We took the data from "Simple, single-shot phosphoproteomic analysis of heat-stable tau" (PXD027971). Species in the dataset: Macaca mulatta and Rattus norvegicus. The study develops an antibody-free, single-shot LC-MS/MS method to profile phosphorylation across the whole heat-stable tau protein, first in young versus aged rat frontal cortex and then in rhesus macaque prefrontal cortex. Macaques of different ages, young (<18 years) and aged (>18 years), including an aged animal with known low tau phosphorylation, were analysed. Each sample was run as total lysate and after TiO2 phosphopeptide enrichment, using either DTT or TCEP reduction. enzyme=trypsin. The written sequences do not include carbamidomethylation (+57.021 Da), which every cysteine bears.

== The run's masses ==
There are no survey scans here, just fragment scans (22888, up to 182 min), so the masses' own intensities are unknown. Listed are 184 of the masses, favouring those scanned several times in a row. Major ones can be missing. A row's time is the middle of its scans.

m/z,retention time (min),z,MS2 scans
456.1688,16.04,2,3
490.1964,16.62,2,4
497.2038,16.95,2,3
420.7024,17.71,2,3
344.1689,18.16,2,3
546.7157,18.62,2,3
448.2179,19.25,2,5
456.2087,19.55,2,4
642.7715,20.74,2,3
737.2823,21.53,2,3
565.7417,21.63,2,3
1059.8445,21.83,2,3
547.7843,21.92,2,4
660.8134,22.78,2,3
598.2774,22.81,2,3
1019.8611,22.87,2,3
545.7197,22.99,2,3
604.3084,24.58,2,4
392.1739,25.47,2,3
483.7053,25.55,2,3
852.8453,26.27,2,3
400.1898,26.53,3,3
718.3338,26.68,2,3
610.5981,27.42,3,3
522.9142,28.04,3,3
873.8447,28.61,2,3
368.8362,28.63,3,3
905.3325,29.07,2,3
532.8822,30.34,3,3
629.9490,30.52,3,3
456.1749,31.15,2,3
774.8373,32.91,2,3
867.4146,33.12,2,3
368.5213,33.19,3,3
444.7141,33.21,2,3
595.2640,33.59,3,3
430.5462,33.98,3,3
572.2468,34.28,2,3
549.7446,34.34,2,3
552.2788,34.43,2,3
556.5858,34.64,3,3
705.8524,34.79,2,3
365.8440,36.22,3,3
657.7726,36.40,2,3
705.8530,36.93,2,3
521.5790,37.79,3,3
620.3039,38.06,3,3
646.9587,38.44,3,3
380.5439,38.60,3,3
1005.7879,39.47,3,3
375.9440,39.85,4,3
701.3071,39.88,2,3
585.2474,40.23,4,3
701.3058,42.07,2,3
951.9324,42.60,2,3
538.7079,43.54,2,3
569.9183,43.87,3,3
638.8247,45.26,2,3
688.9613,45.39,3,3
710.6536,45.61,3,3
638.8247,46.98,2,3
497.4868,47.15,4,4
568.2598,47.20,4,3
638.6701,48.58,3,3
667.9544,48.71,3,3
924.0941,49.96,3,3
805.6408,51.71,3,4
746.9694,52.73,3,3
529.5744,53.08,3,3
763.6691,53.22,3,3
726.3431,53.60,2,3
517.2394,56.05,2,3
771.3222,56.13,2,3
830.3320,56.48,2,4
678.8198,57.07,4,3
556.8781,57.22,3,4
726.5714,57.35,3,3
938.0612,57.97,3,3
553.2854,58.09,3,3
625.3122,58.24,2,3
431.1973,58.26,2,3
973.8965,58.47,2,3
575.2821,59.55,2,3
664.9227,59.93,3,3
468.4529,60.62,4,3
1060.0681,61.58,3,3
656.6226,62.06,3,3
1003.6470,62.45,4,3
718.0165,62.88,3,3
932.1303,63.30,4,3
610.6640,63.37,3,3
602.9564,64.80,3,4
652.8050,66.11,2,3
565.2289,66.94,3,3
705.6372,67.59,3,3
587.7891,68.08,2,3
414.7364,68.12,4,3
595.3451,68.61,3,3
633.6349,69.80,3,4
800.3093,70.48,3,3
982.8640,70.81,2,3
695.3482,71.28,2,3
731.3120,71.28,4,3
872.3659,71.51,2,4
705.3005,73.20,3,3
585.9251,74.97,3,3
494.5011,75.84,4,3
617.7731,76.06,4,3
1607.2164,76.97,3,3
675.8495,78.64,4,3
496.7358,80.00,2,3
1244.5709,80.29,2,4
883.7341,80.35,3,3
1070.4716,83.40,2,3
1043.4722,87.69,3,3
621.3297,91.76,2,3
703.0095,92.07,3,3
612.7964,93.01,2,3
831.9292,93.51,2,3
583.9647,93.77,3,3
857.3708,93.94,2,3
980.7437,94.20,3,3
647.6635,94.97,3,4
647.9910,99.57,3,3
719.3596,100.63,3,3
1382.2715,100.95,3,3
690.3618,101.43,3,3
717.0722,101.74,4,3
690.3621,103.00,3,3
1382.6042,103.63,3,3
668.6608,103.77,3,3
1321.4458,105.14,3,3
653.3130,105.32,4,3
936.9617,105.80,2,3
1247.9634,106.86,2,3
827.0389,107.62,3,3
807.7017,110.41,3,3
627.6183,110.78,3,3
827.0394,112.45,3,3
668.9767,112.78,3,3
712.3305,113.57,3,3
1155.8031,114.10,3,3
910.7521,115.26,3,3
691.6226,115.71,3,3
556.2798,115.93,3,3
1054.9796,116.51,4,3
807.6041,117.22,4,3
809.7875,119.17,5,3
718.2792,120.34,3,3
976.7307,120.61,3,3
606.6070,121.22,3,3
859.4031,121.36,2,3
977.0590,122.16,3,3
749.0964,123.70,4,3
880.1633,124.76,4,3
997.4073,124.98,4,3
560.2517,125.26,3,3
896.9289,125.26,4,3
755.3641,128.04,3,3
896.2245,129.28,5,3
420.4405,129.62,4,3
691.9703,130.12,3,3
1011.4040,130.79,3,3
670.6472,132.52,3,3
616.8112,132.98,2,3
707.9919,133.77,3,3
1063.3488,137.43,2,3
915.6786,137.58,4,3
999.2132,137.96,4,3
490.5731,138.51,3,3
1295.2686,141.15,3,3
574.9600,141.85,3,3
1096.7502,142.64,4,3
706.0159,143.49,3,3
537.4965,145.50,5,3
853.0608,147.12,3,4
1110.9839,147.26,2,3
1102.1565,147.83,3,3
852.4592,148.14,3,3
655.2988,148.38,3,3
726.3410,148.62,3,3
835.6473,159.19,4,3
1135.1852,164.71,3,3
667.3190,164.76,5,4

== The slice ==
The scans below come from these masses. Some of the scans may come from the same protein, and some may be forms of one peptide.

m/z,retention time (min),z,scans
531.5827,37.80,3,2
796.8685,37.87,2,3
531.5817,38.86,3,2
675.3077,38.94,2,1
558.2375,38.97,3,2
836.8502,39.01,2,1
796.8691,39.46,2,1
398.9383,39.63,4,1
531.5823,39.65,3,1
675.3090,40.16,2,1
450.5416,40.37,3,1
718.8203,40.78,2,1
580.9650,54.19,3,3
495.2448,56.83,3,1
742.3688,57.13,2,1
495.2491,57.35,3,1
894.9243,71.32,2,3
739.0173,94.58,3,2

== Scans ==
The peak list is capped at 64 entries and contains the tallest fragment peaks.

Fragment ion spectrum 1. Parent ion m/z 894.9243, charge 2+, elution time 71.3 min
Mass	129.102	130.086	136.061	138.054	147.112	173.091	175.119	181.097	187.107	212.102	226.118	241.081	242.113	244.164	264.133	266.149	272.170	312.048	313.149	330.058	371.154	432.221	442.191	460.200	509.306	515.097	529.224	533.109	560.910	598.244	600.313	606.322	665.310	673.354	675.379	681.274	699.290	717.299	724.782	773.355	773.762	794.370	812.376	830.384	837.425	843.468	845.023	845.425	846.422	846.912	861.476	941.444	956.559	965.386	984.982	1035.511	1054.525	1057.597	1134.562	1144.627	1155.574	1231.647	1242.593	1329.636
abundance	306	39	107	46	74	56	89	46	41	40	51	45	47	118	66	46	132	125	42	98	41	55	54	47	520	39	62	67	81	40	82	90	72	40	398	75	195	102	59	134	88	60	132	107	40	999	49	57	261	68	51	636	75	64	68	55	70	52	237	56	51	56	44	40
Suggested sequence: ATGTESSTIPAPS[Phospho]PPAPK, 0.99
Source protein: CRACD like (Cracdl, A0A8I6AQQ3, Rattus norvegicus)
Annotation:
m/z 843.468: y9-98
m/z 941.444: y9
m/z 509.306: y5
m/z 675.379: y7-98
m/z 129.102: y1-18
m/z 773.355: y7
m/z 244.164: y2
m/z 830.384: b9-18
m/z 717.299: b8-18
m/z 956.559: y10-98
m/z 147.112: y1
m/z 1054.525: y10
m/z 529.224: b6-18
m/z 173.091: b2
m/z 1144.627: y12-98
m/z 442.191: b5-18
m/z 1057.597: y11-98
m/z 1155.574: y11
m/z 460.200: b5
m/z 266.149: int PAP
m/z 313.149: b4-18
m/z 212.102: b3-18
m/z 1329.636: y13
m/z 130.086: y1-17

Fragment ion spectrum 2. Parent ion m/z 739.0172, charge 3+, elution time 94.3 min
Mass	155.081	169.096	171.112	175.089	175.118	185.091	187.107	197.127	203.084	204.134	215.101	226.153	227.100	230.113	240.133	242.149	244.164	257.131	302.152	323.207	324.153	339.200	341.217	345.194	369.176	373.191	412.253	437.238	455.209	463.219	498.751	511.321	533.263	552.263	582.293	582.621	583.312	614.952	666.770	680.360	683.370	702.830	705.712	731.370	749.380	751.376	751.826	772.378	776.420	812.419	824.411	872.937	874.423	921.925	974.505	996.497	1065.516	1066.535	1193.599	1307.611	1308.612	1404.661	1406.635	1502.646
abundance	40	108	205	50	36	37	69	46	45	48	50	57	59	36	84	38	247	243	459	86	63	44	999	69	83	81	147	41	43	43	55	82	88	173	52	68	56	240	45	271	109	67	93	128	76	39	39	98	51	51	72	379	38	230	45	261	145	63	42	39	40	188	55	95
Suggested sequence: GIMAPPEIDKS[Phospho]PSEGDVAPPK, 0.99
Source protein: CRACD like (Cracdl, A0A8I6AQQ3, Rattus norvegicus)
Annotation:
m/z 341.217: y3
m/z 302.152: b3
m/z 872.937: y17-98(2+)
m/z 680.360: int PPEIDK
m/z 996.497: y10
m/z 244.164: y2
m/z 921.925: y17(2+)
m/z 171.112: b2
m/z 552.263: int PPEID
m/z 412.253: y4
m/z 1065.516: y11-98
m/z 683.370: y7
m/z 169.096: int AP
m/z 533.263: y11-98(2+)
m/z 323.207: y3-18
m/z 511.321: y5
m/z 373.191: b4
m/z 824.411: y16-98(2+)
m/z 187.107: int DV-28
m/z 345.194: a4
m/z 324.153: int PPE
m/z 227.100: int PE
m/z 226.153: y2-18
m/z 498.751: y10(2+)
m/z 812.419: y8
m/z 215.101: int DV
m/z 175.089: int MA-28
m/z 203.084: int MA
m/z 455.209: int PEID
m/z 437.238: int PPEI
m/z 185.091: int PS

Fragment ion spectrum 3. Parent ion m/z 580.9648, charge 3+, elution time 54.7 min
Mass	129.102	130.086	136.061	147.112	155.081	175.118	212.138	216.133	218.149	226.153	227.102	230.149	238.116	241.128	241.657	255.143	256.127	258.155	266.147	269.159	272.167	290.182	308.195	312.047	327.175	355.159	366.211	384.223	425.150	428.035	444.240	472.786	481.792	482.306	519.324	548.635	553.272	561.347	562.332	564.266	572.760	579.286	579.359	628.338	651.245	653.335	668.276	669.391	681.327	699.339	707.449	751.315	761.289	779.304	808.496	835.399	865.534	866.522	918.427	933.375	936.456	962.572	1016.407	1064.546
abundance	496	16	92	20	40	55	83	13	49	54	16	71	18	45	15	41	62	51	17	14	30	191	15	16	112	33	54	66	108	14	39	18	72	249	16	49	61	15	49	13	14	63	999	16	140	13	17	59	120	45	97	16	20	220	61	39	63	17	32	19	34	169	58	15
Suggested sequence: TRS[Phospho]PEQPGTKPPLPR, 0.99
Source protein: CRACD like (Cracdl, A0A8I6AQQ3, Rattus norvegicus)
Annotation:
m/z 579.359: y5
m/z 482.306: y4
m/z 779.304: b6
m/z 290.182: y5(2+)
m/z 962.572: y9
m/z 651.245: b5
m/z 681.327: b6-98
m/z 327.175: b3-98
m/z 425.150: b3
m/z 707.449: y6
m/z 212.138: int TK-18
m/z 481.792: y9(2+)
m/z 230.149: int TK
m/z 384.223: int PGTK
m/z 256.127: int PGT
m/z 553.272: b5-98
m/z 808.496: y7
m/z 1016.407: b9-18
m/z 175.118: y1
m/z 226.153: int KP
m/z 258.155: b2
m/z 562.332: y5-17
m/z 241.128: b2-17
m/z 255.143: y2-17
m/z 155.081: int PG
m/z 835.399: b8-98
m/z 936.456: b9-98
m/z 355.159: int PEQ
m/z 272.167: y2
m/z 761.289: b6-18
m/z 933.375: b8
m/z 472.786: y9-18(2+)
m/z 238.116: int PGT-18
m/z 227.102: int PE
m/z 241.657: y4(2+)
m/z 1064.546: b10-98
m/z 308.195: int PPL
m/z 572.760: b10-18(2+)

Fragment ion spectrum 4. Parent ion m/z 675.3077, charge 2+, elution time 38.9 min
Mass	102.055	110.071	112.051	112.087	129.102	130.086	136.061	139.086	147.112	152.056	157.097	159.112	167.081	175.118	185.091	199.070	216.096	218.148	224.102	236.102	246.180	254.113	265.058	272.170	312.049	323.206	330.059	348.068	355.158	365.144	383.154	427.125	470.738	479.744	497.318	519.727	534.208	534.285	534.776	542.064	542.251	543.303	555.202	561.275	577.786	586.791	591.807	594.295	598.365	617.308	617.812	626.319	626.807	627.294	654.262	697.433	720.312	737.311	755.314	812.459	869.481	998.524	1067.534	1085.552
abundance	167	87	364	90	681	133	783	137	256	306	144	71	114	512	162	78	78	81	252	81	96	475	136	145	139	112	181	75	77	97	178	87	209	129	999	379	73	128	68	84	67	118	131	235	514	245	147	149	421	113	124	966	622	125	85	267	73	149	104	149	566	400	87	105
Suggested sequence: S[Phospho]PSEGDVTPPKR, 0.95
Source protein: CRACD like (Cracdl, A0A8I6AQQ3, Rattus norvegicus)
Annotation:
m/z 497.318: y4
m/z 626.319: p-98(2+)
m/z 869.481: y8
m/z 175.118: y1
m/z 254.113: b3-98
m/z 598.365: y5
m/z 998.524: y9
m/z 697.433: y6
m/z 383.154: b4-98
m/z 102.055: immonium E
m/z 185.091: int PS
m/z 812.459: y7
m/z 591.807: y11(2+)
m/z 157.097: int PS-28
m/z 265.058: b2
m/z 555.202: b6-98
m/z 167.081: b2-98
m/z 323.206: int PPK
m/z 1085.552: y10
m/z 755.314: b8-98
m/z 112.087: immonium R-17

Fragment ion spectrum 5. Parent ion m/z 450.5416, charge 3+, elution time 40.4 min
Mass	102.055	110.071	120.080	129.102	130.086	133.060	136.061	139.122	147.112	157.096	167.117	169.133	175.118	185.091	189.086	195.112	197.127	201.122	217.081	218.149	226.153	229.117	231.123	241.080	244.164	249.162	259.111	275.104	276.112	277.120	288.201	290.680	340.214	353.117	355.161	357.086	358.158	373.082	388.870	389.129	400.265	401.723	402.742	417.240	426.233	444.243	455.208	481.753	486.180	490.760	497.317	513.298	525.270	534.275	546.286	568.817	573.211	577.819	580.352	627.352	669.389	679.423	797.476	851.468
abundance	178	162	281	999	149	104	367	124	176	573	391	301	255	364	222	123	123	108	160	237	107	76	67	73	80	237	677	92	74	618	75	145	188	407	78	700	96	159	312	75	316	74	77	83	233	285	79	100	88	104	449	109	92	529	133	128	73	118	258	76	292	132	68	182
Suggested sequence: SPSEGDVT[Phospho]PPKR, 0.99
Source protein: CRACD like (Cracdl, A0A8I6AQQ3, Rattus norvegicus)
Annotation:
m/z 157.096: a2
m/z 534.275: y10-98(2+)
m/z 497.317: y4
m/z 185.091: b2
m/z 400.265: y3
m/z 580.352: y5-98
m/z 175.118: y1
m/z 249.162: y4(2+)
m/z 426.233: y8-98(2+)
m/z 340.214: y6-98(2+)
m/z 851.468: y8-98
m/z 102.055: immonium E
m/z 290.680: y5-98(2+)
m/z 679.423: y6-98
m/z 490.760: y9-98(2+)
m/z 486.180: int PSEGD
m/z 389.129: int SEGD
m/z 573.211: b6

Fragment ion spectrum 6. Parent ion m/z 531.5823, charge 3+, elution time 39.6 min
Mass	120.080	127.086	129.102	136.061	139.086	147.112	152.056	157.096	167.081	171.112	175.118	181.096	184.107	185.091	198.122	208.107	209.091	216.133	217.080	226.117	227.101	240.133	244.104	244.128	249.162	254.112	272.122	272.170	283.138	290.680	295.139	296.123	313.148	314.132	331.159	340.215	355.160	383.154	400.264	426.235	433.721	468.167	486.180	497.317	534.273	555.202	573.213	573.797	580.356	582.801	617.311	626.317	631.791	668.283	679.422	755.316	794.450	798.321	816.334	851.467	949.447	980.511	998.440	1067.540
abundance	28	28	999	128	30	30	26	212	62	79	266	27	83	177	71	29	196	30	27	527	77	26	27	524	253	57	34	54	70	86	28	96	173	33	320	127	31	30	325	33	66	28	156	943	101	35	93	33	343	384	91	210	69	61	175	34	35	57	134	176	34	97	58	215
Relative to scan 5, the neutral mass is about 243.12 Da heavier. Recurring here: scan 5's y1, y3, y4 and y4(2+). Moved by the same mass: that scan's b6 to 816.334 (b8 here).
Suggested sequence: DKSPSEGDVT[Phospho]PPKR, 0.99
Source protein: CRACD like (Cracdl, A0A8I6AQQ3, Rattus norvegicus)
Annotation:
m/z 497.317: y4
m/z 226.117: b2-18
m/z 244.128: b2
m/z 582.801: y11-98(2+)
m/z 580.356: y5-98
m/z 400.264: y3
m/z 331.159: b3
m/z 175.118: y1
m/z 249.162: y4(2+)
m/z 1067.540: y10-98
m/z 157.096: int SP-28
m/z 626.317: y12-98(2+)
m/z 185.091: int SP
m/z 851.467: y8-98
m/z 679.422: y6-98
m/z 313.148: b3-18
m/z 486.180: int PSEGD
m/z 816.334: b8
m/z 340.215: y6-98(2+)
m/z 534.273: y10-98(2+)
m/z 980.511: y9-98
m/z 290.680: y5-98(2+)
m/z 227.101: b2-17
m/z 631.791: y11(2+)
m/z 167.081: int SP-18
m/z 998.440: b10-98
m/z 254.112: int SPS-18
m/z 798.321: b8-18
m/z 794.450: y7-98
m/z 949.447: y8
m/z 272.122: int SPS
m/z 426.235: y8-98(2+)
m/z 314.132: b3-17
m/z 216.133: a2
m/z 217.080: int SE

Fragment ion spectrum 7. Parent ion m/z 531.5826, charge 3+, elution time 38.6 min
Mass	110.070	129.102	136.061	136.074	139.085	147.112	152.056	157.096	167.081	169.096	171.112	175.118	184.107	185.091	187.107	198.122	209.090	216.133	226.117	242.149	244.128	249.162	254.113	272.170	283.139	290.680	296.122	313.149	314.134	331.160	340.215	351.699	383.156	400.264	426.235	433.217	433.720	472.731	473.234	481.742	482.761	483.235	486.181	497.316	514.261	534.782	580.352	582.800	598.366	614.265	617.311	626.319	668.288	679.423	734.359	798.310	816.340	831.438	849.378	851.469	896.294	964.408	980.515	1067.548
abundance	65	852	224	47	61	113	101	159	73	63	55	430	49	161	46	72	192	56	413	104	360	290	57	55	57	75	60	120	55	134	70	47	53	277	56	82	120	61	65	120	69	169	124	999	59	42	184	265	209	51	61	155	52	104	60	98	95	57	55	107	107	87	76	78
The same precursor as scan 6. Recurring here: that scan's b2, b3, y1, y3, y4 and y4(2+).
Suggested sequence: DKSPSEGDVT[Phospho]PPKR, 0.99
Source protein: CRACD like (Cracdl, A0A8I6AQQ3, Rattus norvegicus)
Annotation:
m/z 497.316: y4
m/z 175.118: y1
m/z 226.117: b2-18
m/z 244.128: b2
m/z 249.162: y4(2+)
m/z 400.264: y3
m/z 582.800: y11-98(2+)
m/z 580.352: y5-98
m/z 185.091: int SP
m/z 157.096: int SP-28
m/z 626.319: y12-98(2+)
m/z 331.160: b3
m/z 486.181: int PSEGD
m/z 313.149: b3-18
m/z 851.469: y8-98
m/z 679.423: y6-98
m/z 1067.548: y10-98
m/z 980.515: y9-98
m/z 290.680: y5-98(2+)
m/z 167.081: int SP-18
m/z 340.215: y6-98(2+)
m/z 426.235: y8-98(2+)
m/z 216.133: a2
m/z 314.134: b3-17

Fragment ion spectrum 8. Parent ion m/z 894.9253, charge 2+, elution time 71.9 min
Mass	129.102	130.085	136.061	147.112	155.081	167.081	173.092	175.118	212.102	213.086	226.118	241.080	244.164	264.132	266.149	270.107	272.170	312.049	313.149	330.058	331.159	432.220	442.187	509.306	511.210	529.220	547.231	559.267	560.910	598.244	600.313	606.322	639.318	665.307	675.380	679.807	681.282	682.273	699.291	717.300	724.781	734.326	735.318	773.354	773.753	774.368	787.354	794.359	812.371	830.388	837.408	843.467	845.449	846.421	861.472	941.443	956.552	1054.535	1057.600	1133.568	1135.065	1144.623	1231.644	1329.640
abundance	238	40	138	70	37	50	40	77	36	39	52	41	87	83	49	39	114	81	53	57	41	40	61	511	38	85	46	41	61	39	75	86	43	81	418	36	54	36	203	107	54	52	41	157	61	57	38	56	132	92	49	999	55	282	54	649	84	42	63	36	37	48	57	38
The same precursor as scan 1. Recurring here: scan 1's b2, y1, y2, y5, y7, y9, y10 and y13.
Suggested sequence: ATGTESSTIPAPS[Phospho]PPAPK, 0.99
Source protein: CRACD like (Cracdl, A0A8I6AQQ3, Rattus norvegicus)
Annotation:
m/z 843.467: y9-98
m/z 941.443: y9
m/z 509.306: y5
m/z 675.380: y7-98
m/z 129.102: y1-18
m/z 773.354: y7
m/z 717.300: b8-18
m/z 830.388: b9-18
m/z 244.164: y2
m/z 529.220: b6-18
m/z 956.552: y10-98
m/z 147.112: y1
m/z 1057.600: y11-98
m/z 442.187: b5-18
m/z 313.149: b4-18
m/z 266.149: int PAP
m/z 1144.623: y12-98
m/z 547.231: b6
m/z 1054.535: y10
m/z 331.159: b4
m/z 735.318: b8
m/z 173.092: b2
m/z 130.085: y1-17
m/z 1329.640: y13
m/z 155.081: b2-18
m/z 212.102: b3-18

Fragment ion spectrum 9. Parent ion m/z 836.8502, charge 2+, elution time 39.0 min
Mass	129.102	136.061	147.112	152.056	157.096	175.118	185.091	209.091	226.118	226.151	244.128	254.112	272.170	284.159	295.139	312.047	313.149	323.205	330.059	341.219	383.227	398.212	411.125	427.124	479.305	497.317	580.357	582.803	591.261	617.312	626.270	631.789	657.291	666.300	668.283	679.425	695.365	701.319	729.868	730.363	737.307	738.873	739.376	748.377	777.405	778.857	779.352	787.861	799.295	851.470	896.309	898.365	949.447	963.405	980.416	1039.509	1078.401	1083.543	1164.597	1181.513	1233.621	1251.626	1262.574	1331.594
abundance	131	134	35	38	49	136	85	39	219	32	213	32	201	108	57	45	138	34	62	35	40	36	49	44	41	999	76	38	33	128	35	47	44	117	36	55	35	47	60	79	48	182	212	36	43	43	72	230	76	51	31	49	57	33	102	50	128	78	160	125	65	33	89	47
Compared with scan 7, this peptide measures about 79.96 Da heavier. Shared peaks include that scan's b2, y1 and y4. Moved by the same mass: scan 7's b3 to 411.125.
Suggested sequence: DKS[Phospho]PSEGDVT[Phospho]PPKR, 0.99
Source protein: CRACD like (Cracdl, A0A8I6AQQ3, Rattus norvegicus)
Annotation:
m/z 497.317: y4
m/z 787.861: p-98(2+)
m/z 226.118: b2-18
m/z 244.128: b2
m/z 1164.597: y11-98
m/z 313.149: b3-98
m/z 175.118: y1
m/z 1078.401: b10-98
m/z 666.300: y12-98(2+)
m/z 1262.574: y11
m/z 185.091: int PS
m/z 580.357: y5-98
m/z 949.447: y8
m/z 679.425: y6-98
m/z 851.470: y8-98
m/z 411.125: b3
m/z 157.096: int PS-28
m/z 631.789: y11(2+)
m/z 1331.594: y12-98
m/z 777.405: y6
m/z 479.305: y4-18
m/z 582.803: y11-98(2+)
m/z 626.270: b6-98
m/z 323.205: int PPK
m/z 896.309: b8

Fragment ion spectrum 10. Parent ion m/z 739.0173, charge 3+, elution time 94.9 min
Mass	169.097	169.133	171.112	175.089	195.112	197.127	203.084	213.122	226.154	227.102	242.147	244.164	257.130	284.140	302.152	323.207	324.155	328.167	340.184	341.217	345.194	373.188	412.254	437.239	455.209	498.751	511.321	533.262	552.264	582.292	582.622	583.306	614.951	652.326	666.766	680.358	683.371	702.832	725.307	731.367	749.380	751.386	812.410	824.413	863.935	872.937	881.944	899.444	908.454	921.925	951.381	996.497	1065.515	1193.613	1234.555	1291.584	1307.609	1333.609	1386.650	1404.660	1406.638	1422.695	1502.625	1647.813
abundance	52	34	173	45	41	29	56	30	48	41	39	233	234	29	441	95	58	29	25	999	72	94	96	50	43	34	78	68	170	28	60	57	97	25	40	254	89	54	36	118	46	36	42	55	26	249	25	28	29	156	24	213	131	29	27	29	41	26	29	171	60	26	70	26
The same precursor as scan 2. Recurring here: scan 2's y3, y4, y5, y7, y8, y10, y10(2+) and y17(2+).
Suggested sequence: GIMAPPEIDKS[Phospho]PSEGDVAPPK, 0.99
Source protein: CRACD like (Cracdl, A0A8I6AQQ3, Rattus norvegicus)
Annotation:
m/z 341.217: y3
m/z 302.152: b3
m/z 680.358: int PPEIDK
m/z 872.937: y17-98(2+)
m/z 244.164: y2
m/z 996.497: y10
m/z 171.112: b2
m/z 552.264: int PPEID
m/z 921.925: y17(2+)
m/z 1065.515: y11-98
m/z 412.254: y4
m/z 323.207: y3-18
m/z 373.188: b4
m/z 683.371: y7
m/z 511.321: y5
m/z 345.194: a4
m/z 533.262: y11-98(2+)
m/z 324.155: int PPE
m/z 583.306: int PEIDK
m/z 203.084: int MA
m/z 824.413: y16-98(2+)
m/z 169.097: int AP
m/z 437.239: int PPEI
m/z 226.154: y2-18
m/z 175.089: int MA-28
m/z 455.209: int PEID
m/z 812.410: y8
m/z 195.112: int PP
m/z 227.102: int PE
m/z 498.751: y10(2+)
m/z 1193.613: y12-98
m/z 908.454: y18-98(2+)
m/z 1291.584: y12
m/z 284.140: b3-18
m/z 899.444: y9
m/z 1647.813: y16-98
m/z 340.184: int PEI

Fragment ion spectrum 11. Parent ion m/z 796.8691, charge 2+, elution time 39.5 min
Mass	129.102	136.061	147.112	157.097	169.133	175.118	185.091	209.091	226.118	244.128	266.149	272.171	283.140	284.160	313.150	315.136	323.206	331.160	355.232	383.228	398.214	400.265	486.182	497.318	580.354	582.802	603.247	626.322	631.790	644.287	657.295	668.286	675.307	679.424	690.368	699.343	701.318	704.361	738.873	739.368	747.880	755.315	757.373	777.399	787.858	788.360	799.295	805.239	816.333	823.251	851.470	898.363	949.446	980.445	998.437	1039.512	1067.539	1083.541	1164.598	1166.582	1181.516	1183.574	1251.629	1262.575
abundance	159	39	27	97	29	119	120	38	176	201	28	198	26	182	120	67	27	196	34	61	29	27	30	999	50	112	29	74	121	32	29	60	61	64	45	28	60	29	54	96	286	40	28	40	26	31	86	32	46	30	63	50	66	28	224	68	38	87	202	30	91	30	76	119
Same neutral mass as scan 6, at another charge and at about the same time. Shared peaks include scan 6's b2, b3, b8, y1, y3, y4, y8 and y11(2+).
Suggested sequence: DKSPSEGDVT[Phospho]PPKR, 0.99
Source protein: CRACD like (Cracdl, A0A8I6AQQ3, Rattus norvegicus)
Annotation:
m/z 497.318: y4
m/z 747.880: p-98(2+)
m/z 998.437: b10-98
m/z 1164.598: y11-98
m/z 244.128: b2
m/z 331.160: b3
m/z 226.118: b2-18
m/z 631.790: y11(2+)
m/z 185.091: int SP
m/z 313.150: b3-18
m/z 1262.575: y11
m/z 175.118: y1
m/z 582.802: y11-98(2+)
m/z 157.097: int SP-28
m/z 1251.629: y12-98
m/z 626.322: y12-98(2+)
m/z 949.446: y8
m/z 679.424: y6-98
m/z 851.470: y8-98
m/z 675.307: y12(2+)
m/z 580.354: y5-98
m/z 816.333: b8
m/z 690.368: y13-98(2+)
m/z 777.399: y6
m/z 1067.539: y10-98
m/z 644.287: b6
m/z 788.360: p-17(2+)
m/z 486.182: int PSEGD
m/z 323.206: int PPK
m/z 400.265: y3
m/z 787.858: p-18(2+)

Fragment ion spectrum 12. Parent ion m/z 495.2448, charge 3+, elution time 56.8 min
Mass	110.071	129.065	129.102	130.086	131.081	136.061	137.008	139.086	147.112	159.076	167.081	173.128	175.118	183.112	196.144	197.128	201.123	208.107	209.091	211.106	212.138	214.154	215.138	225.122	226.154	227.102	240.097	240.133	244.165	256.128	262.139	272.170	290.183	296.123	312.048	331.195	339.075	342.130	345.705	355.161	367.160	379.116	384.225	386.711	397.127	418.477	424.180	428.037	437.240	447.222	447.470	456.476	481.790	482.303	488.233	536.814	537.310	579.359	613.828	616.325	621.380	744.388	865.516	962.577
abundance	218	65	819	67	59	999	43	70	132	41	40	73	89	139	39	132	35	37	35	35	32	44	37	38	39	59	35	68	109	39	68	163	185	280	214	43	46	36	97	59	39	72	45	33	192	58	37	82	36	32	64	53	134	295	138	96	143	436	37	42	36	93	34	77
Against scan 3, this peptide measures about 257.16 Da lighter. Shared peaks include that scan's y1, y2, y4, y5, y5(2+), y9 and y9(2+).
Suggested sequence: S[Phospho]PEQPGTKPPLPR, 0.90
Source protein: CRACD like (Cracdl, A0A8I6AQQ3, Rattus norvegicus)
Annotation:
m/z 579.359: y5
m/z 482.303: y4
m/z 296.123: b3-98
m/z 290.183: y5(2+)
m/z 272.170: y2
m/z 537.310: y10-17(2+)
m/z 481.790: y9(2+)
m/z 536.814: y10-18(2+)
m/z 175.118: y1
m/z 962.577: y9
m/z 355.161: int PEQ
m/z 384.225: int PGTK
m/z 167.081: b2-98
m/z 256.128: int PGT
m/z 424.180: b4-98
m/z 865.516: y8

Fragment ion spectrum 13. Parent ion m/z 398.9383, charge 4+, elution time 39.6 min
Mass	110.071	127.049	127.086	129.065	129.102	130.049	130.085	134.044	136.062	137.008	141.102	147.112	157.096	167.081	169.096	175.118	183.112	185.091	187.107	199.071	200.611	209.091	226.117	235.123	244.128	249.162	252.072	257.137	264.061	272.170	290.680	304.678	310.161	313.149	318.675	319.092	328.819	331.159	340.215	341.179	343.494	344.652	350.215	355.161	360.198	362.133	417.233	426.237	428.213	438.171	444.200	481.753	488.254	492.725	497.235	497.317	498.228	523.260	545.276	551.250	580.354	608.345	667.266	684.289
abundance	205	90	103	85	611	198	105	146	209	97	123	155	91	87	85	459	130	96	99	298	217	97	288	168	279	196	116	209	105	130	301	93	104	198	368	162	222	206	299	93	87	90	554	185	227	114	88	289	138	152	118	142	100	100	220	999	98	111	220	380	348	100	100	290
Same neutral mass as scan 11, in a different charge state and at about the same time. The peaks in common include that scan's b2, b3, y1 and y4.
Suggested sequence: DKSPSEGDVT[Phospho]PPKR, 0.99
Source protein: CRACD like (Cracdl, A0A8I6AQQ3, Rattus norvegicus)
Annotation:
m/z 497.317: y4
m/z 175.118: y1
m/z 580.354: y5-98
m/z 290.680: y5-98(2+)
m/z 340.215: y6-98(2+)
m/z 426.237: y8-98(2+)
m/z 226.117: b2-18
m/z 244.128: b2
m/z 497.235: b5-18
m/z 331.159: b3
m/z 313.149: b3-18
m/z 249.162: y4(2+)
m/z 428.213: b4

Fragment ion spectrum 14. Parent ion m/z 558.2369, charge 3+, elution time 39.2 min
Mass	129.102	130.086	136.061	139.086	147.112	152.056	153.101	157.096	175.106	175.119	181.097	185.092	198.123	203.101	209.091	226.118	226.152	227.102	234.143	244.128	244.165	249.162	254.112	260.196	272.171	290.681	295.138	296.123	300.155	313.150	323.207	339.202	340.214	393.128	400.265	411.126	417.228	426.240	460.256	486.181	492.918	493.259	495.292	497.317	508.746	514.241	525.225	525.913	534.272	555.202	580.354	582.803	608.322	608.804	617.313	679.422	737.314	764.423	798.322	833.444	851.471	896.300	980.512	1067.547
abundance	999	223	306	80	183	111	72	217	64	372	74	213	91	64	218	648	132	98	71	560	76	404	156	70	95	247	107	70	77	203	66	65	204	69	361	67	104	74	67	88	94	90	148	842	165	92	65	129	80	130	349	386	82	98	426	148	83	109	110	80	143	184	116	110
Same neutral mass as scan 9, at another charge and at about the same time. Recurring here: scan 9's b2, b3, b8, y1 and y4.
Suggested sequence: DKS[Phospho]PSEGDVT[Phospho]PPKR, 0.98
Source protein: CRACD like (Cracdl, A0A8I6AQQ3, Rattus norvegicus)
Annotation:
m/z 497.317: y4
m/z 226.118: b2-18
m/z 244.128: b2
m/z 249.162: y4(2+)
m/z 582.803: y11-98(2+)
m/z 175.119: y1
m/z 400.265: y3
m/z 580.354: y5-98
m/z 290.681: y5-98(2+)
m/z 157.096: int PS-28
m/z 185.092: int PS
m/z 340.214: y6-98(2+)
m/z 313.150: b3-98
m/z 896.300: b8
m/z 679.422: y6-98
m/z 851.471: y8-98
m/z 226.152: int PK
m/z 980.512: y9-98
m/z 798.322: b8-98
m/z 1067.547: y10-98
m/z 227.102: b2-17
m/z 486.181: int PSEGD
m/z 534.272: y10-98(2+)
m/z 426.240: y8-98(2+)
m/z 411.126: b3
m/z 323.207: int PPK

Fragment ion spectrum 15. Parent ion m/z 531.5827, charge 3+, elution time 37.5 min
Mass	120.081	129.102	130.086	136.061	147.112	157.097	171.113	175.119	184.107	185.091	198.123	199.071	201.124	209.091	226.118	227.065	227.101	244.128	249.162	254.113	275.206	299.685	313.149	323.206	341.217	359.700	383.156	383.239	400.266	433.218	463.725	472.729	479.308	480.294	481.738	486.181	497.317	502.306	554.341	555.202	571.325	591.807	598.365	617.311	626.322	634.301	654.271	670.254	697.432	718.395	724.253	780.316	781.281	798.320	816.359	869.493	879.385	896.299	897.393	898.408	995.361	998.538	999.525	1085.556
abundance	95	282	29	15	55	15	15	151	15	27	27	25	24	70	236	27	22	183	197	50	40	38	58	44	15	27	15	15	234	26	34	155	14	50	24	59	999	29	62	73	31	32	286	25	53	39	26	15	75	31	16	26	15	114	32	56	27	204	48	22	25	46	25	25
The same precursor as scan 7. A modification may sit on another residue here, which would move the fragments between the two sites. Recurring here: that scan's b2, y1, y3, y4 and y4(2+).
Suggested sequence: DKS[Phospho]PSEGDVTPPKR, 0.95
Source protein: CRACD like (Cracdl, A0A8I6AQQ3, Rattus norvegicus)
Annotation:
m/z 497.317: y4
m/z 598.365: y5
m/z 226.118: b2-18
m/z 400.266: y3
m/z 896.299: b8
m/z 249.162: y4(2+)
m/z 244.128: b2
m/z 175.119: y1
m/z 798.320: b8-98
m/z 697.432: y6
m/z 486.181: int PSEGD
m/z 313.149: b3-98
m/z 626.322: y12-98(2+)
m/z 480.294: y4-17
m/z 897.393: b9-98
m/z 323.206: int PPK
m/z 299.685: y5(2+)
m/z 591.807: y11(2+)
m/z 185.091: int PS
m/z 1085.556: y10
m/z 995.361: b9
m/z 201.124: int VT
m/z 227.101: b2-17
m/z 724.253: b6
m/z 157.097: int PS-28
m/z 781.281: b7
m/z 383.239: y3-17
m/z 479.308: y4-18

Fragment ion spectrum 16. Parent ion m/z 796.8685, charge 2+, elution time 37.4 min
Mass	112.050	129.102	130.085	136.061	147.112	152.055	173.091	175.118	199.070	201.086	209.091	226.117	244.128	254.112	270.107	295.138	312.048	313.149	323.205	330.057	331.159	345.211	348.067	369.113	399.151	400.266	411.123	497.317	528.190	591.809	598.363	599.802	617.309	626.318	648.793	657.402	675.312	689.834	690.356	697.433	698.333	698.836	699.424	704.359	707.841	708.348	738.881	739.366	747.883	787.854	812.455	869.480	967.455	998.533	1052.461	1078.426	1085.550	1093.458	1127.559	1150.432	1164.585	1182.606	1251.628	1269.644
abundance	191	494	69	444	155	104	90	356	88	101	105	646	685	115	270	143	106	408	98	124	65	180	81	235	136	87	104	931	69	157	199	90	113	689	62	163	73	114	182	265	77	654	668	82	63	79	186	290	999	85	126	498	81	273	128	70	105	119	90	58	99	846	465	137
Same precursor as scan 11, but 2 min earlier. A modification may sit on another residue here, which would move the fragments between the two sites. The peaks in common include scan 11's b2, y1, y3, y4 and y12(2+).
Suggested sequence: DKS[Phospho]PSEGDVTPPKR, 0.99
Source protein: CRACD like (Cracdl, A0A8I6AQQ3, Rattus norvegicus)
Annotation:
m/z 747.883: p-98(2+)
m/z 497.317: y4
m/z 1182.606: y11
m/z 626.318: y12-98(2+)
m/z 244.128: b2
m/z 226.117: b2-18
m/z 869.480: y8
m/z 1251.628: y12-98
m/z 313.149: b3-98
m/z 175.118: y1
m/z 998.533: y9
m/z 697.433: y6
m/z 598.363: y5
m/z 690.356: y13-98(2+)
m/z 591.809: y11(2+)
m/z 812.455: y7
m/z 1085.550: y10
m/z 411.123: b3
m/z 1164.585: y11-18
m/z 323.205: int PPK
m/z 400.266: y3
m/z 787.854: p-18(2+)
m/z 675.312: y12(2+)

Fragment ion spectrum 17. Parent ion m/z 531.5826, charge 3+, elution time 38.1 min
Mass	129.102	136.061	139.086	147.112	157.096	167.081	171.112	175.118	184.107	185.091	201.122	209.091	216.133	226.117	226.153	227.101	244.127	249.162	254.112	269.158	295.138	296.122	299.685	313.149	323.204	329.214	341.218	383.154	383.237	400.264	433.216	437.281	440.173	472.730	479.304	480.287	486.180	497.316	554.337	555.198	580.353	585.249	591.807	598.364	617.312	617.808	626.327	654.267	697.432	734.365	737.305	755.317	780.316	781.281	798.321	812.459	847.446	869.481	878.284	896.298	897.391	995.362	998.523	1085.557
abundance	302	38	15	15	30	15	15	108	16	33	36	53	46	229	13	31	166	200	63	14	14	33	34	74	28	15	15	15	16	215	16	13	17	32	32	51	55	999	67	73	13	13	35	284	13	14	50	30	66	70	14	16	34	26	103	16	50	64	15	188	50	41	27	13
Same precursor as scan 7. A modification may sit on another residue here, which would move the fragments between the two sites. The peaks in common include that scan's b2, y1, y3, y4 and y4(2+).
Suggested sequence: DKS[Phospho]PSEGDVTPPKR, 0.95; alternatively KDS[Phospho]PSEGDVTPPKR, 0.05
Source protein: CRACD like (Cracdl, A0A8I6AQQ3, Rattus norvegicus)
Annotation, taking the likeliest candidate:
m/z 497.316: y4
m/z 598.364: y5
m/z 226.117: b2-18
m/z 400.264: y3
m/z 249.162: y4(2+)
m/z 896.298: b8
m/z 244.127: b2
m/z 175.118: y1
m/z 798.321: b8-98
m/z 313.149: b3-98
m/z 697.432: y6
m/z 869.481: y8
m/z 486.180: int PSEGD
m/z 480.287: y4-17
m/z 897.391: b9-98
m/z 216.133: a2
m/z 995.362: b9
m/z 201.122: int VT
m/z 591.807: y11(2+)
m/z 299.685: y5(2+)
m/z 185.091: int PS
m/z 479.304: y4-18
m/z 227.101: b2-17
m/z 157.096: int PS-28
m/z 323.204: int PPK
m/z 998.523: y9
m/z 812.459: y7
m/z 383.237: y3-17
m/z 878.284: b8-18
m/z 167.081: int PS-18
m/z 580.353: y5-18
m/z 1085.557: y10
m/z 226.153: int PK
m/z 585.249: int PSEGDV

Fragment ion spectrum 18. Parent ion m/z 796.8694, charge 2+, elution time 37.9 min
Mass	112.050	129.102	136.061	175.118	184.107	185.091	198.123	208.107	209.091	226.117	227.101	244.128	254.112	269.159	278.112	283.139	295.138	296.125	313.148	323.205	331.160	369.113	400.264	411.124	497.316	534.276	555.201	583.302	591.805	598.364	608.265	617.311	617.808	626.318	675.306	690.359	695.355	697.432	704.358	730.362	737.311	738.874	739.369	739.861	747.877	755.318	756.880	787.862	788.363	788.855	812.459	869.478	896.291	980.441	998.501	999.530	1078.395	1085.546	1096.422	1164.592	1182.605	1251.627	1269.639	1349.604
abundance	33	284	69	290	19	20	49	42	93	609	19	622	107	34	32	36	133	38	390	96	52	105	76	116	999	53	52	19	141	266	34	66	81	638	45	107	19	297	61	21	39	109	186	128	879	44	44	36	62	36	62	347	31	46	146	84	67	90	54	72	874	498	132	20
Same neutral mass as scan 13, in a different charge state, but 2 min earlier. A modification may sit on another residue here, which would move the fragments between the two sites. Shared peaks include that scan's b2, y1 and y4.
Suggested sequence: DKS[Phospho]PSEGDVTPPKR, 0.99
Source protein: CRACD like (Cracdl, A0A8I6AQQ3, Rattus norvegicus)
Annotation:
m/z 497.316: y4
m/z 747.877: p-98(2+)
m/z 1182.605: y11
m/z 626.318: y12-98(2+)
m/z 244.128: b2
m/z 226.117: b2-18
m/z 1251.627: y12-98
m/z 313.148: b3-98
m/z 869.478: y8
m/z 697.432: y6
m/z 175.118: y1
m/z 598.364: y5
m/z 591.805: y11(2+)
m/z 411.124: b3
m/z 690.359: y13-98(2+)
m/z 323.205: int PPK
m/z 1085.546: y10
m/z 400.264: y3
m/z 1164.592: y11-18
m/z 1078.395: b10-18
m/z 788.363: p-18(2+) isotope
m/z 812.459: y7
m/z 1096.422: b10
m/z 534.276: y10-18(2+)
m/z 675.306: y12(2+)
m/z 787.862: p-18(2+)
m/z 896.291: b8
m/z 1349.604: y12
m/z 185.091: int PS
m/z 227.101: b2-17

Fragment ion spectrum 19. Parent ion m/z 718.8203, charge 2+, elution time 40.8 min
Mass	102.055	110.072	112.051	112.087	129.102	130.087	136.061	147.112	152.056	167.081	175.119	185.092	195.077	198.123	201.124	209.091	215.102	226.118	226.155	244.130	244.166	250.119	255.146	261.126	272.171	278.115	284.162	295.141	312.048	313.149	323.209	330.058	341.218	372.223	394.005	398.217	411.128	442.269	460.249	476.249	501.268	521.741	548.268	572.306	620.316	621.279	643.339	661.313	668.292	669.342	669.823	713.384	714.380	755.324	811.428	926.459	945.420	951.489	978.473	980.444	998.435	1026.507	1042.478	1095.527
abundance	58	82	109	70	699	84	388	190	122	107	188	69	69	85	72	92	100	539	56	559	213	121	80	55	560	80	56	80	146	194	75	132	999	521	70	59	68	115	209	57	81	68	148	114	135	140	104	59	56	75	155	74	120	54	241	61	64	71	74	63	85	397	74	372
Against scan 16, the neutral mass is about 156.10 Da lighter. Recurring here: scan 16's b2 and b3. Moved by the same mass: scan 16's y3 to 244.166 (y2 here), y4 to 341.218 (y3 here), y5 to 442.269 (y4 here), y8 to 713.384 (y7 here), y11 to 1026.507 (y10 here).
Suggested sequence: DKS[Phospho]PSEGDVTPPK, 0.99
Source protein: CRACD like (Cracdl, A0A8I6AQQ3, Rattus norvegicus)
Annotation:
m/z 341.218: y3
m/z 129.102: y1-18
m/z 244.130: b2
m/z 226.118: b2-18
m/z 1026.507: y10
m/z 1095.527: y11-98
m/z 244.166: y2
m/z 313.149: b3-98
m/z 147.112: y1
m/z 669.823: p-98(2+)
m/z 548.268: y11-98(2+)
m/z 442.269: y4
m/z 167.081: int PS-18
m/z 215.102: int DV
m/z 998.435: b10-98
m/z 130.087: y1-17
m/z 323.209: y3-18
m/z 713.384: y7
m/z 201.124: int VT
m/z 185.092: int PS
m/z 411.128: b3
m/z 661.313: y12(2+)
m/z 102.055: immonium E
m/z 226.155: y2-18

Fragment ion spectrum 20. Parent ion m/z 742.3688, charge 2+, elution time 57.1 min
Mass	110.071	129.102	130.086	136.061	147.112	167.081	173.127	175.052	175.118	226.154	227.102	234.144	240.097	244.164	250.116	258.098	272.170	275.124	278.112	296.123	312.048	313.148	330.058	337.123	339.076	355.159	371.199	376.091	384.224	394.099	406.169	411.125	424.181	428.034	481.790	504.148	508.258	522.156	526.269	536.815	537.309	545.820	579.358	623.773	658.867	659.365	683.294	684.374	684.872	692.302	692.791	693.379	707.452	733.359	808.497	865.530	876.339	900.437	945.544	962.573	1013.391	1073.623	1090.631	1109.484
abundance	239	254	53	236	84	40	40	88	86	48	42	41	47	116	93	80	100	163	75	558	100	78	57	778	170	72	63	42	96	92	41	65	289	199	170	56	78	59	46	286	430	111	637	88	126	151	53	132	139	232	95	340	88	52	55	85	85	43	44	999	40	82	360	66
The same neutral mass as scan 12, in a different charge state and at about the same time. The peaks in common include that scan's y1, y2, y5, y9 and y9(2+).
Suggested sequence: S[Phospho]PEQPGTKPPLPR, 0.99
Source protein: CRACD like (Cracdl, A0A8I6AQQ3, Rattus norvegicus)
Annotation:
m/z 962.573: y9
m/z 579.358: y5
m/z 296.123: b3-98
m/z 537.309: y10-17(2+)
m/z 1090.631: y10
m/z 693.379: p-98(2+)
m/z 424.181: b4-98
m/z 536.815: y10-18(2+)
m/z 481.790: y9(2+)
m/z 659.365: y12(2+) isotope
m/z 658.867: y12(2+)
m/z 545.820: y10(2+)
m/z 272.170: y2
m/z 384.224: int PGTK
m/z 394.099: b3
m/z 707.452: y6
m/z 175.118: y1
m/z 355.159: int PEQ
m/z 522.156: b4
m/z 504.148: b4-18
m/z 808.497: y7
m/z 733.359: p-18(2+)
m/z 226.154: int KP
m/z 945.544: y9-17
m/z 376.091: b3-18
m/z 227.102: int PE
m/z 167.081: b2-98

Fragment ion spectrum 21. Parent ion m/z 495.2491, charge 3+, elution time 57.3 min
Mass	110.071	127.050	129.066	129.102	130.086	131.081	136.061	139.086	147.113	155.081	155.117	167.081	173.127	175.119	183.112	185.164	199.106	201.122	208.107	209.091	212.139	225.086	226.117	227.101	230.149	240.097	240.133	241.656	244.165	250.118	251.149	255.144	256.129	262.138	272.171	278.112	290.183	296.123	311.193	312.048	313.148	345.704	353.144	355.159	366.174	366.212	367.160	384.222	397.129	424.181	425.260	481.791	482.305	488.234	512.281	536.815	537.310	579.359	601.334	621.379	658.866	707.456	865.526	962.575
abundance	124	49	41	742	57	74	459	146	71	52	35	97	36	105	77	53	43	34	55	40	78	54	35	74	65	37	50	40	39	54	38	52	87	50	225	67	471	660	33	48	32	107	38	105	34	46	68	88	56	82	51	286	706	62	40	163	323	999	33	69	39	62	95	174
The same neutral mass as scan 20, in a different charge state and at about the same time. The peaks in common include that scan's y1, y2, y5, y6, y9, y9(2+) and y12(2+).
Suggested sequence: S[Phospho]PEQPGTKPPLPR, 0.99
Source protein: CRACD like (Cracdl, A0A8I6AQQ3, Rattus norvegicus)
Annotation:
m/z 579.359: y5
m/z 482.305: y4
m/z 296.123: b3-98
m/z 290.183: y5(2+)
m/z 537.310: y10-17(2+)
m/z 481.791: y9(2+)
m/z 272.171: y2
m/z 962.575: y9
m/z 536.815: y10-18(2+)
m/z 355.159: int PEQ
m/z 175.119: y1
m/z 167.081: b2-98
m/z 865.526: y8
m/z 384.222: int PGTK
m/z 256.129: int PGT
m/z 424.181: b4-98
m/z 212.139: int TK-18
m/z 227.101: int PE
m/z 230.149: int TK
m/z 707.456: y6
m/z 255.144: y2-17
m/z 155.081: int PG
m/z 199.106: int PE-28
m/z 209.091: int PE-18
m/z 241.656: y4(2+)
m/z 658.866: y12(2+)
m/z 226.117: int QP
m/z 601.334: y11-18(2+)

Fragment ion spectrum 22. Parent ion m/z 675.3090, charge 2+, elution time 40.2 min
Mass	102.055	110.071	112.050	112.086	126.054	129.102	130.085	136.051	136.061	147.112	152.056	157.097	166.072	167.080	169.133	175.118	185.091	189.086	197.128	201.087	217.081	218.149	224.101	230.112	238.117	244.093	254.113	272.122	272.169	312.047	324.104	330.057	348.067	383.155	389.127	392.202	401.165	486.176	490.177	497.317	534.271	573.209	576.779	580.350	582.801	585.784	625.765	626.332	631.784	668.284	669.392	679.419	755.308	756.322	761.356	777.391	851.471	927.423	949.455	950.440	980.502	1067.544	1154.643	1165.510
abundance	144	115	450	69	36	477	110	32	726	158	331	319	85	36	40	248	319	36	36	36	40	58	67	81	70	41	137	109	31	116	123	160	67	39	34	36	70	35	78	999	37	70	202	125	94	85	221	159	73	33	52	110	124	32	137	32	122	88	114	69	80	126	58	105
The same neutral mass as scan 5, at another charge and at about the same time. Shared peaks include that scan's b2, b6, y1 and y4.
Suggested sequence: SPSEGDVT[Phospho]PPKR, 0.99
Source protein: CRACD like (Cracdl, A0A8I6AQQ3, Rattus norvegicus)
Annotation:
m/z 497.317: y4
m/z 185.091: b2
m/z 157.097: a2
m/z 175.118: y1
m/z 102.055: immonium E
m/z 254.113: b3-18
m/z 1067.544: y10-98
m/z 580.350: y5-98
m/z 755.308: b8-98
m/z 851.471: y8-98
m/z 949.455: y8
m/z 679.419: y6-98
m/z 272.122: b3
m/z 1165.510: y10
m/z 582.801: y11-98(2+)
m/z 980.502: y9-98
m/z 631.784: y11(2+)
m/z 573.209: b6
m/z 401.165: b4
m/z 112.086: immonium R-17
m/z 217.081: int SE
m/z 383.155: b4-18
m/z 534.271: y10-98(2+)
m/z 167.080: b2-18
m/z 189.086: int SE-28
m/z 486.176: int PSEGD
m/z 389.127: int SEGD
m/z 777.391: y6

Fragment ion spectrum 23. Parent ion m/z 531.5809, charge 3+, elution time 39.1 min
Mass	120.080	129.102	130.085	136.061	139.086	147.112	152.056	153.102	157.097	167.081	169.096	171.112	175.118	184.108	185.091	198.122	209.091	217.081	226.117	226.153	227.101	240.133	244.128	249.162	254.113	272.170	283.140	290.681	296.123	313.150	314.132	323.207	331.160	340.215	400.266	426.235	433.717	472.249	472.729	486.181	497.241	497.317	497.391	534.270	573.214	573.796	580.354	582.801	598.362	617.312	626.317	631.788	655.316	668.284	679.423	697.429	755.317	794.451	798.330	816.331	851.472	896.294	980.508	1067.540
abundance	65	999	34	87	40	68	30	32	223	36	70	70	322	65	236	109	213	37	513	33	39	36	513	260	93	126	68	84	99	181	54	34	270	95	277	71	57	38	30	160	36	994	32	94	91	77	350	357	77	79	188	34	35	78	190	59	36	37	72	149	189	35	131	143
The same neutral mass as scan 16, at another charge, but 2 min later. A modification may sit on another residue here, which would move the fragments between the two sites. Recurring here: that scan's b2, y1, y3 and y4.
Suggested sequence: DKSPSEGDVT[Phospho]PPKR, 0.99
Source protein: CRACD like (Cracdl, A0A8I6AQQ3, Rattus norvegicus)
Annotation:
m/z 497.317: y4
m/z 244.128: b2
m/z 226.117: b2-18
m/z 582.801: y11-98(2+)
m/z 580.354: y5-98
m/z 175.118: y1
m/z 400.266: y3
m/z 331.160: b3
m/z 249.162: y4(2+)
m/z 185.091: int SP
m/z 157.097: int SP-28
m/z 679.423: y6-98
m/z 851.472: y8-98
m/z 626.317: y12-98(2+)
m/z 313.150: b3-18
m/z 486.181: int PSEGD
m/z 816.331: b8
m/z 1067.540: y10-98
m/z 980.508: y9-98
m/z 340.215: y6-98(2+)
m/z 534.270: y10-98(2+)
m/z 290.681: y5-98(2+)
m/z 798.330: b8-18
m/z 426.235: y8-98(2+)
m/z 314.132: b3-17
m/z 227.101: b2-17
m/z 217.081: int SE
m/z 794.451: y7-98
m/z 167.081: int SP-18
m/z 323.207: int PPK
m/z 631.788: y11(2+)
m/z 226.153: int PK

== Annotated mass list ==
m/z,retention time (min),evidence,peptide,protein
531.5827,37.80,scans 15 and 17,DKS[Phospho]PSEGDVTPPKR,Cracdl
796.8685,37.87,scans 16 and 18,DKS[Phospho]PSEGDVTPPKR,Cracdl
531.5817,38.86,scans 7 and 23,DKSPSEGDVT[Phospho]PPKR,Cracdl
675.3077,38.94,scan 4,S[Phospho]PSEGDVTPPKR,Cracdl
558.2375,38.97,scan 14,DKS[Phospho]PSEGDVT[Phospho]PPKR,Cracdl
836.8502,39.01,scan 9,DKS[Phospho]PSEGDVT[Phospho]PPKR,Cracdl
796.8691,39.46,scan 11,DKSPSEGDVT[Phospho]PPKR,Cracdl
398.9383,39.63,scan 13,DKSPSEGDVT[Phospho]PPKR,Cracdl
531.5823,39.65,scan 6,DKSPSEGDVT[Phospho]PPKR,Cracdl
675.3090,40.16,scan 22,SPSEGDVT[Phospho]PPKR,Cracdl
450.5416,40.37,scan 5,SPSEGDVT[Phospho]PPKR,Cracdl
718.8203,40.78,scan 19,DKS[Phospho]PSEGDVTPPK,Cracdl
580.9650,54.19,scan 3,TRS[Phospho]PEQPGTKPPLPR,Cracdl
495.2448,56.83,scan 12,S[Phospho]PEQPGTKPPLPR,Cracdl
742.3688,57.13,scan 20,S[Phospho]PEQPGTKPPLPR,Cracdl
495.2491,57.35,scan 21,S[Phospho]PEQPGTKPPLPR,Cracdl
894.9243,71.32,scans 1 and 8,ATGTESSTIPAPS[Phospho]PPAPK,Cracdl
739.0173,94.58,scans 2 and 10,GIMAPPEIDKS[Phospho]PSEGDVAPPK,Cracdl

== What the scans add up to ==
- Scans 1, 2, 3, 4, 5, 6, 7, 8, 9, 10, 11, 12, 13, 14, 15, 16, 17, 18, 19, 20, 21, 22 and 23: 7 peptides of CRACD like (Cracdl, A0A8I6AQQ3, Rattus norvegicus). These scans cover residues 574-587, 608-628, 684-701 and 943-957 of its 1160 residues.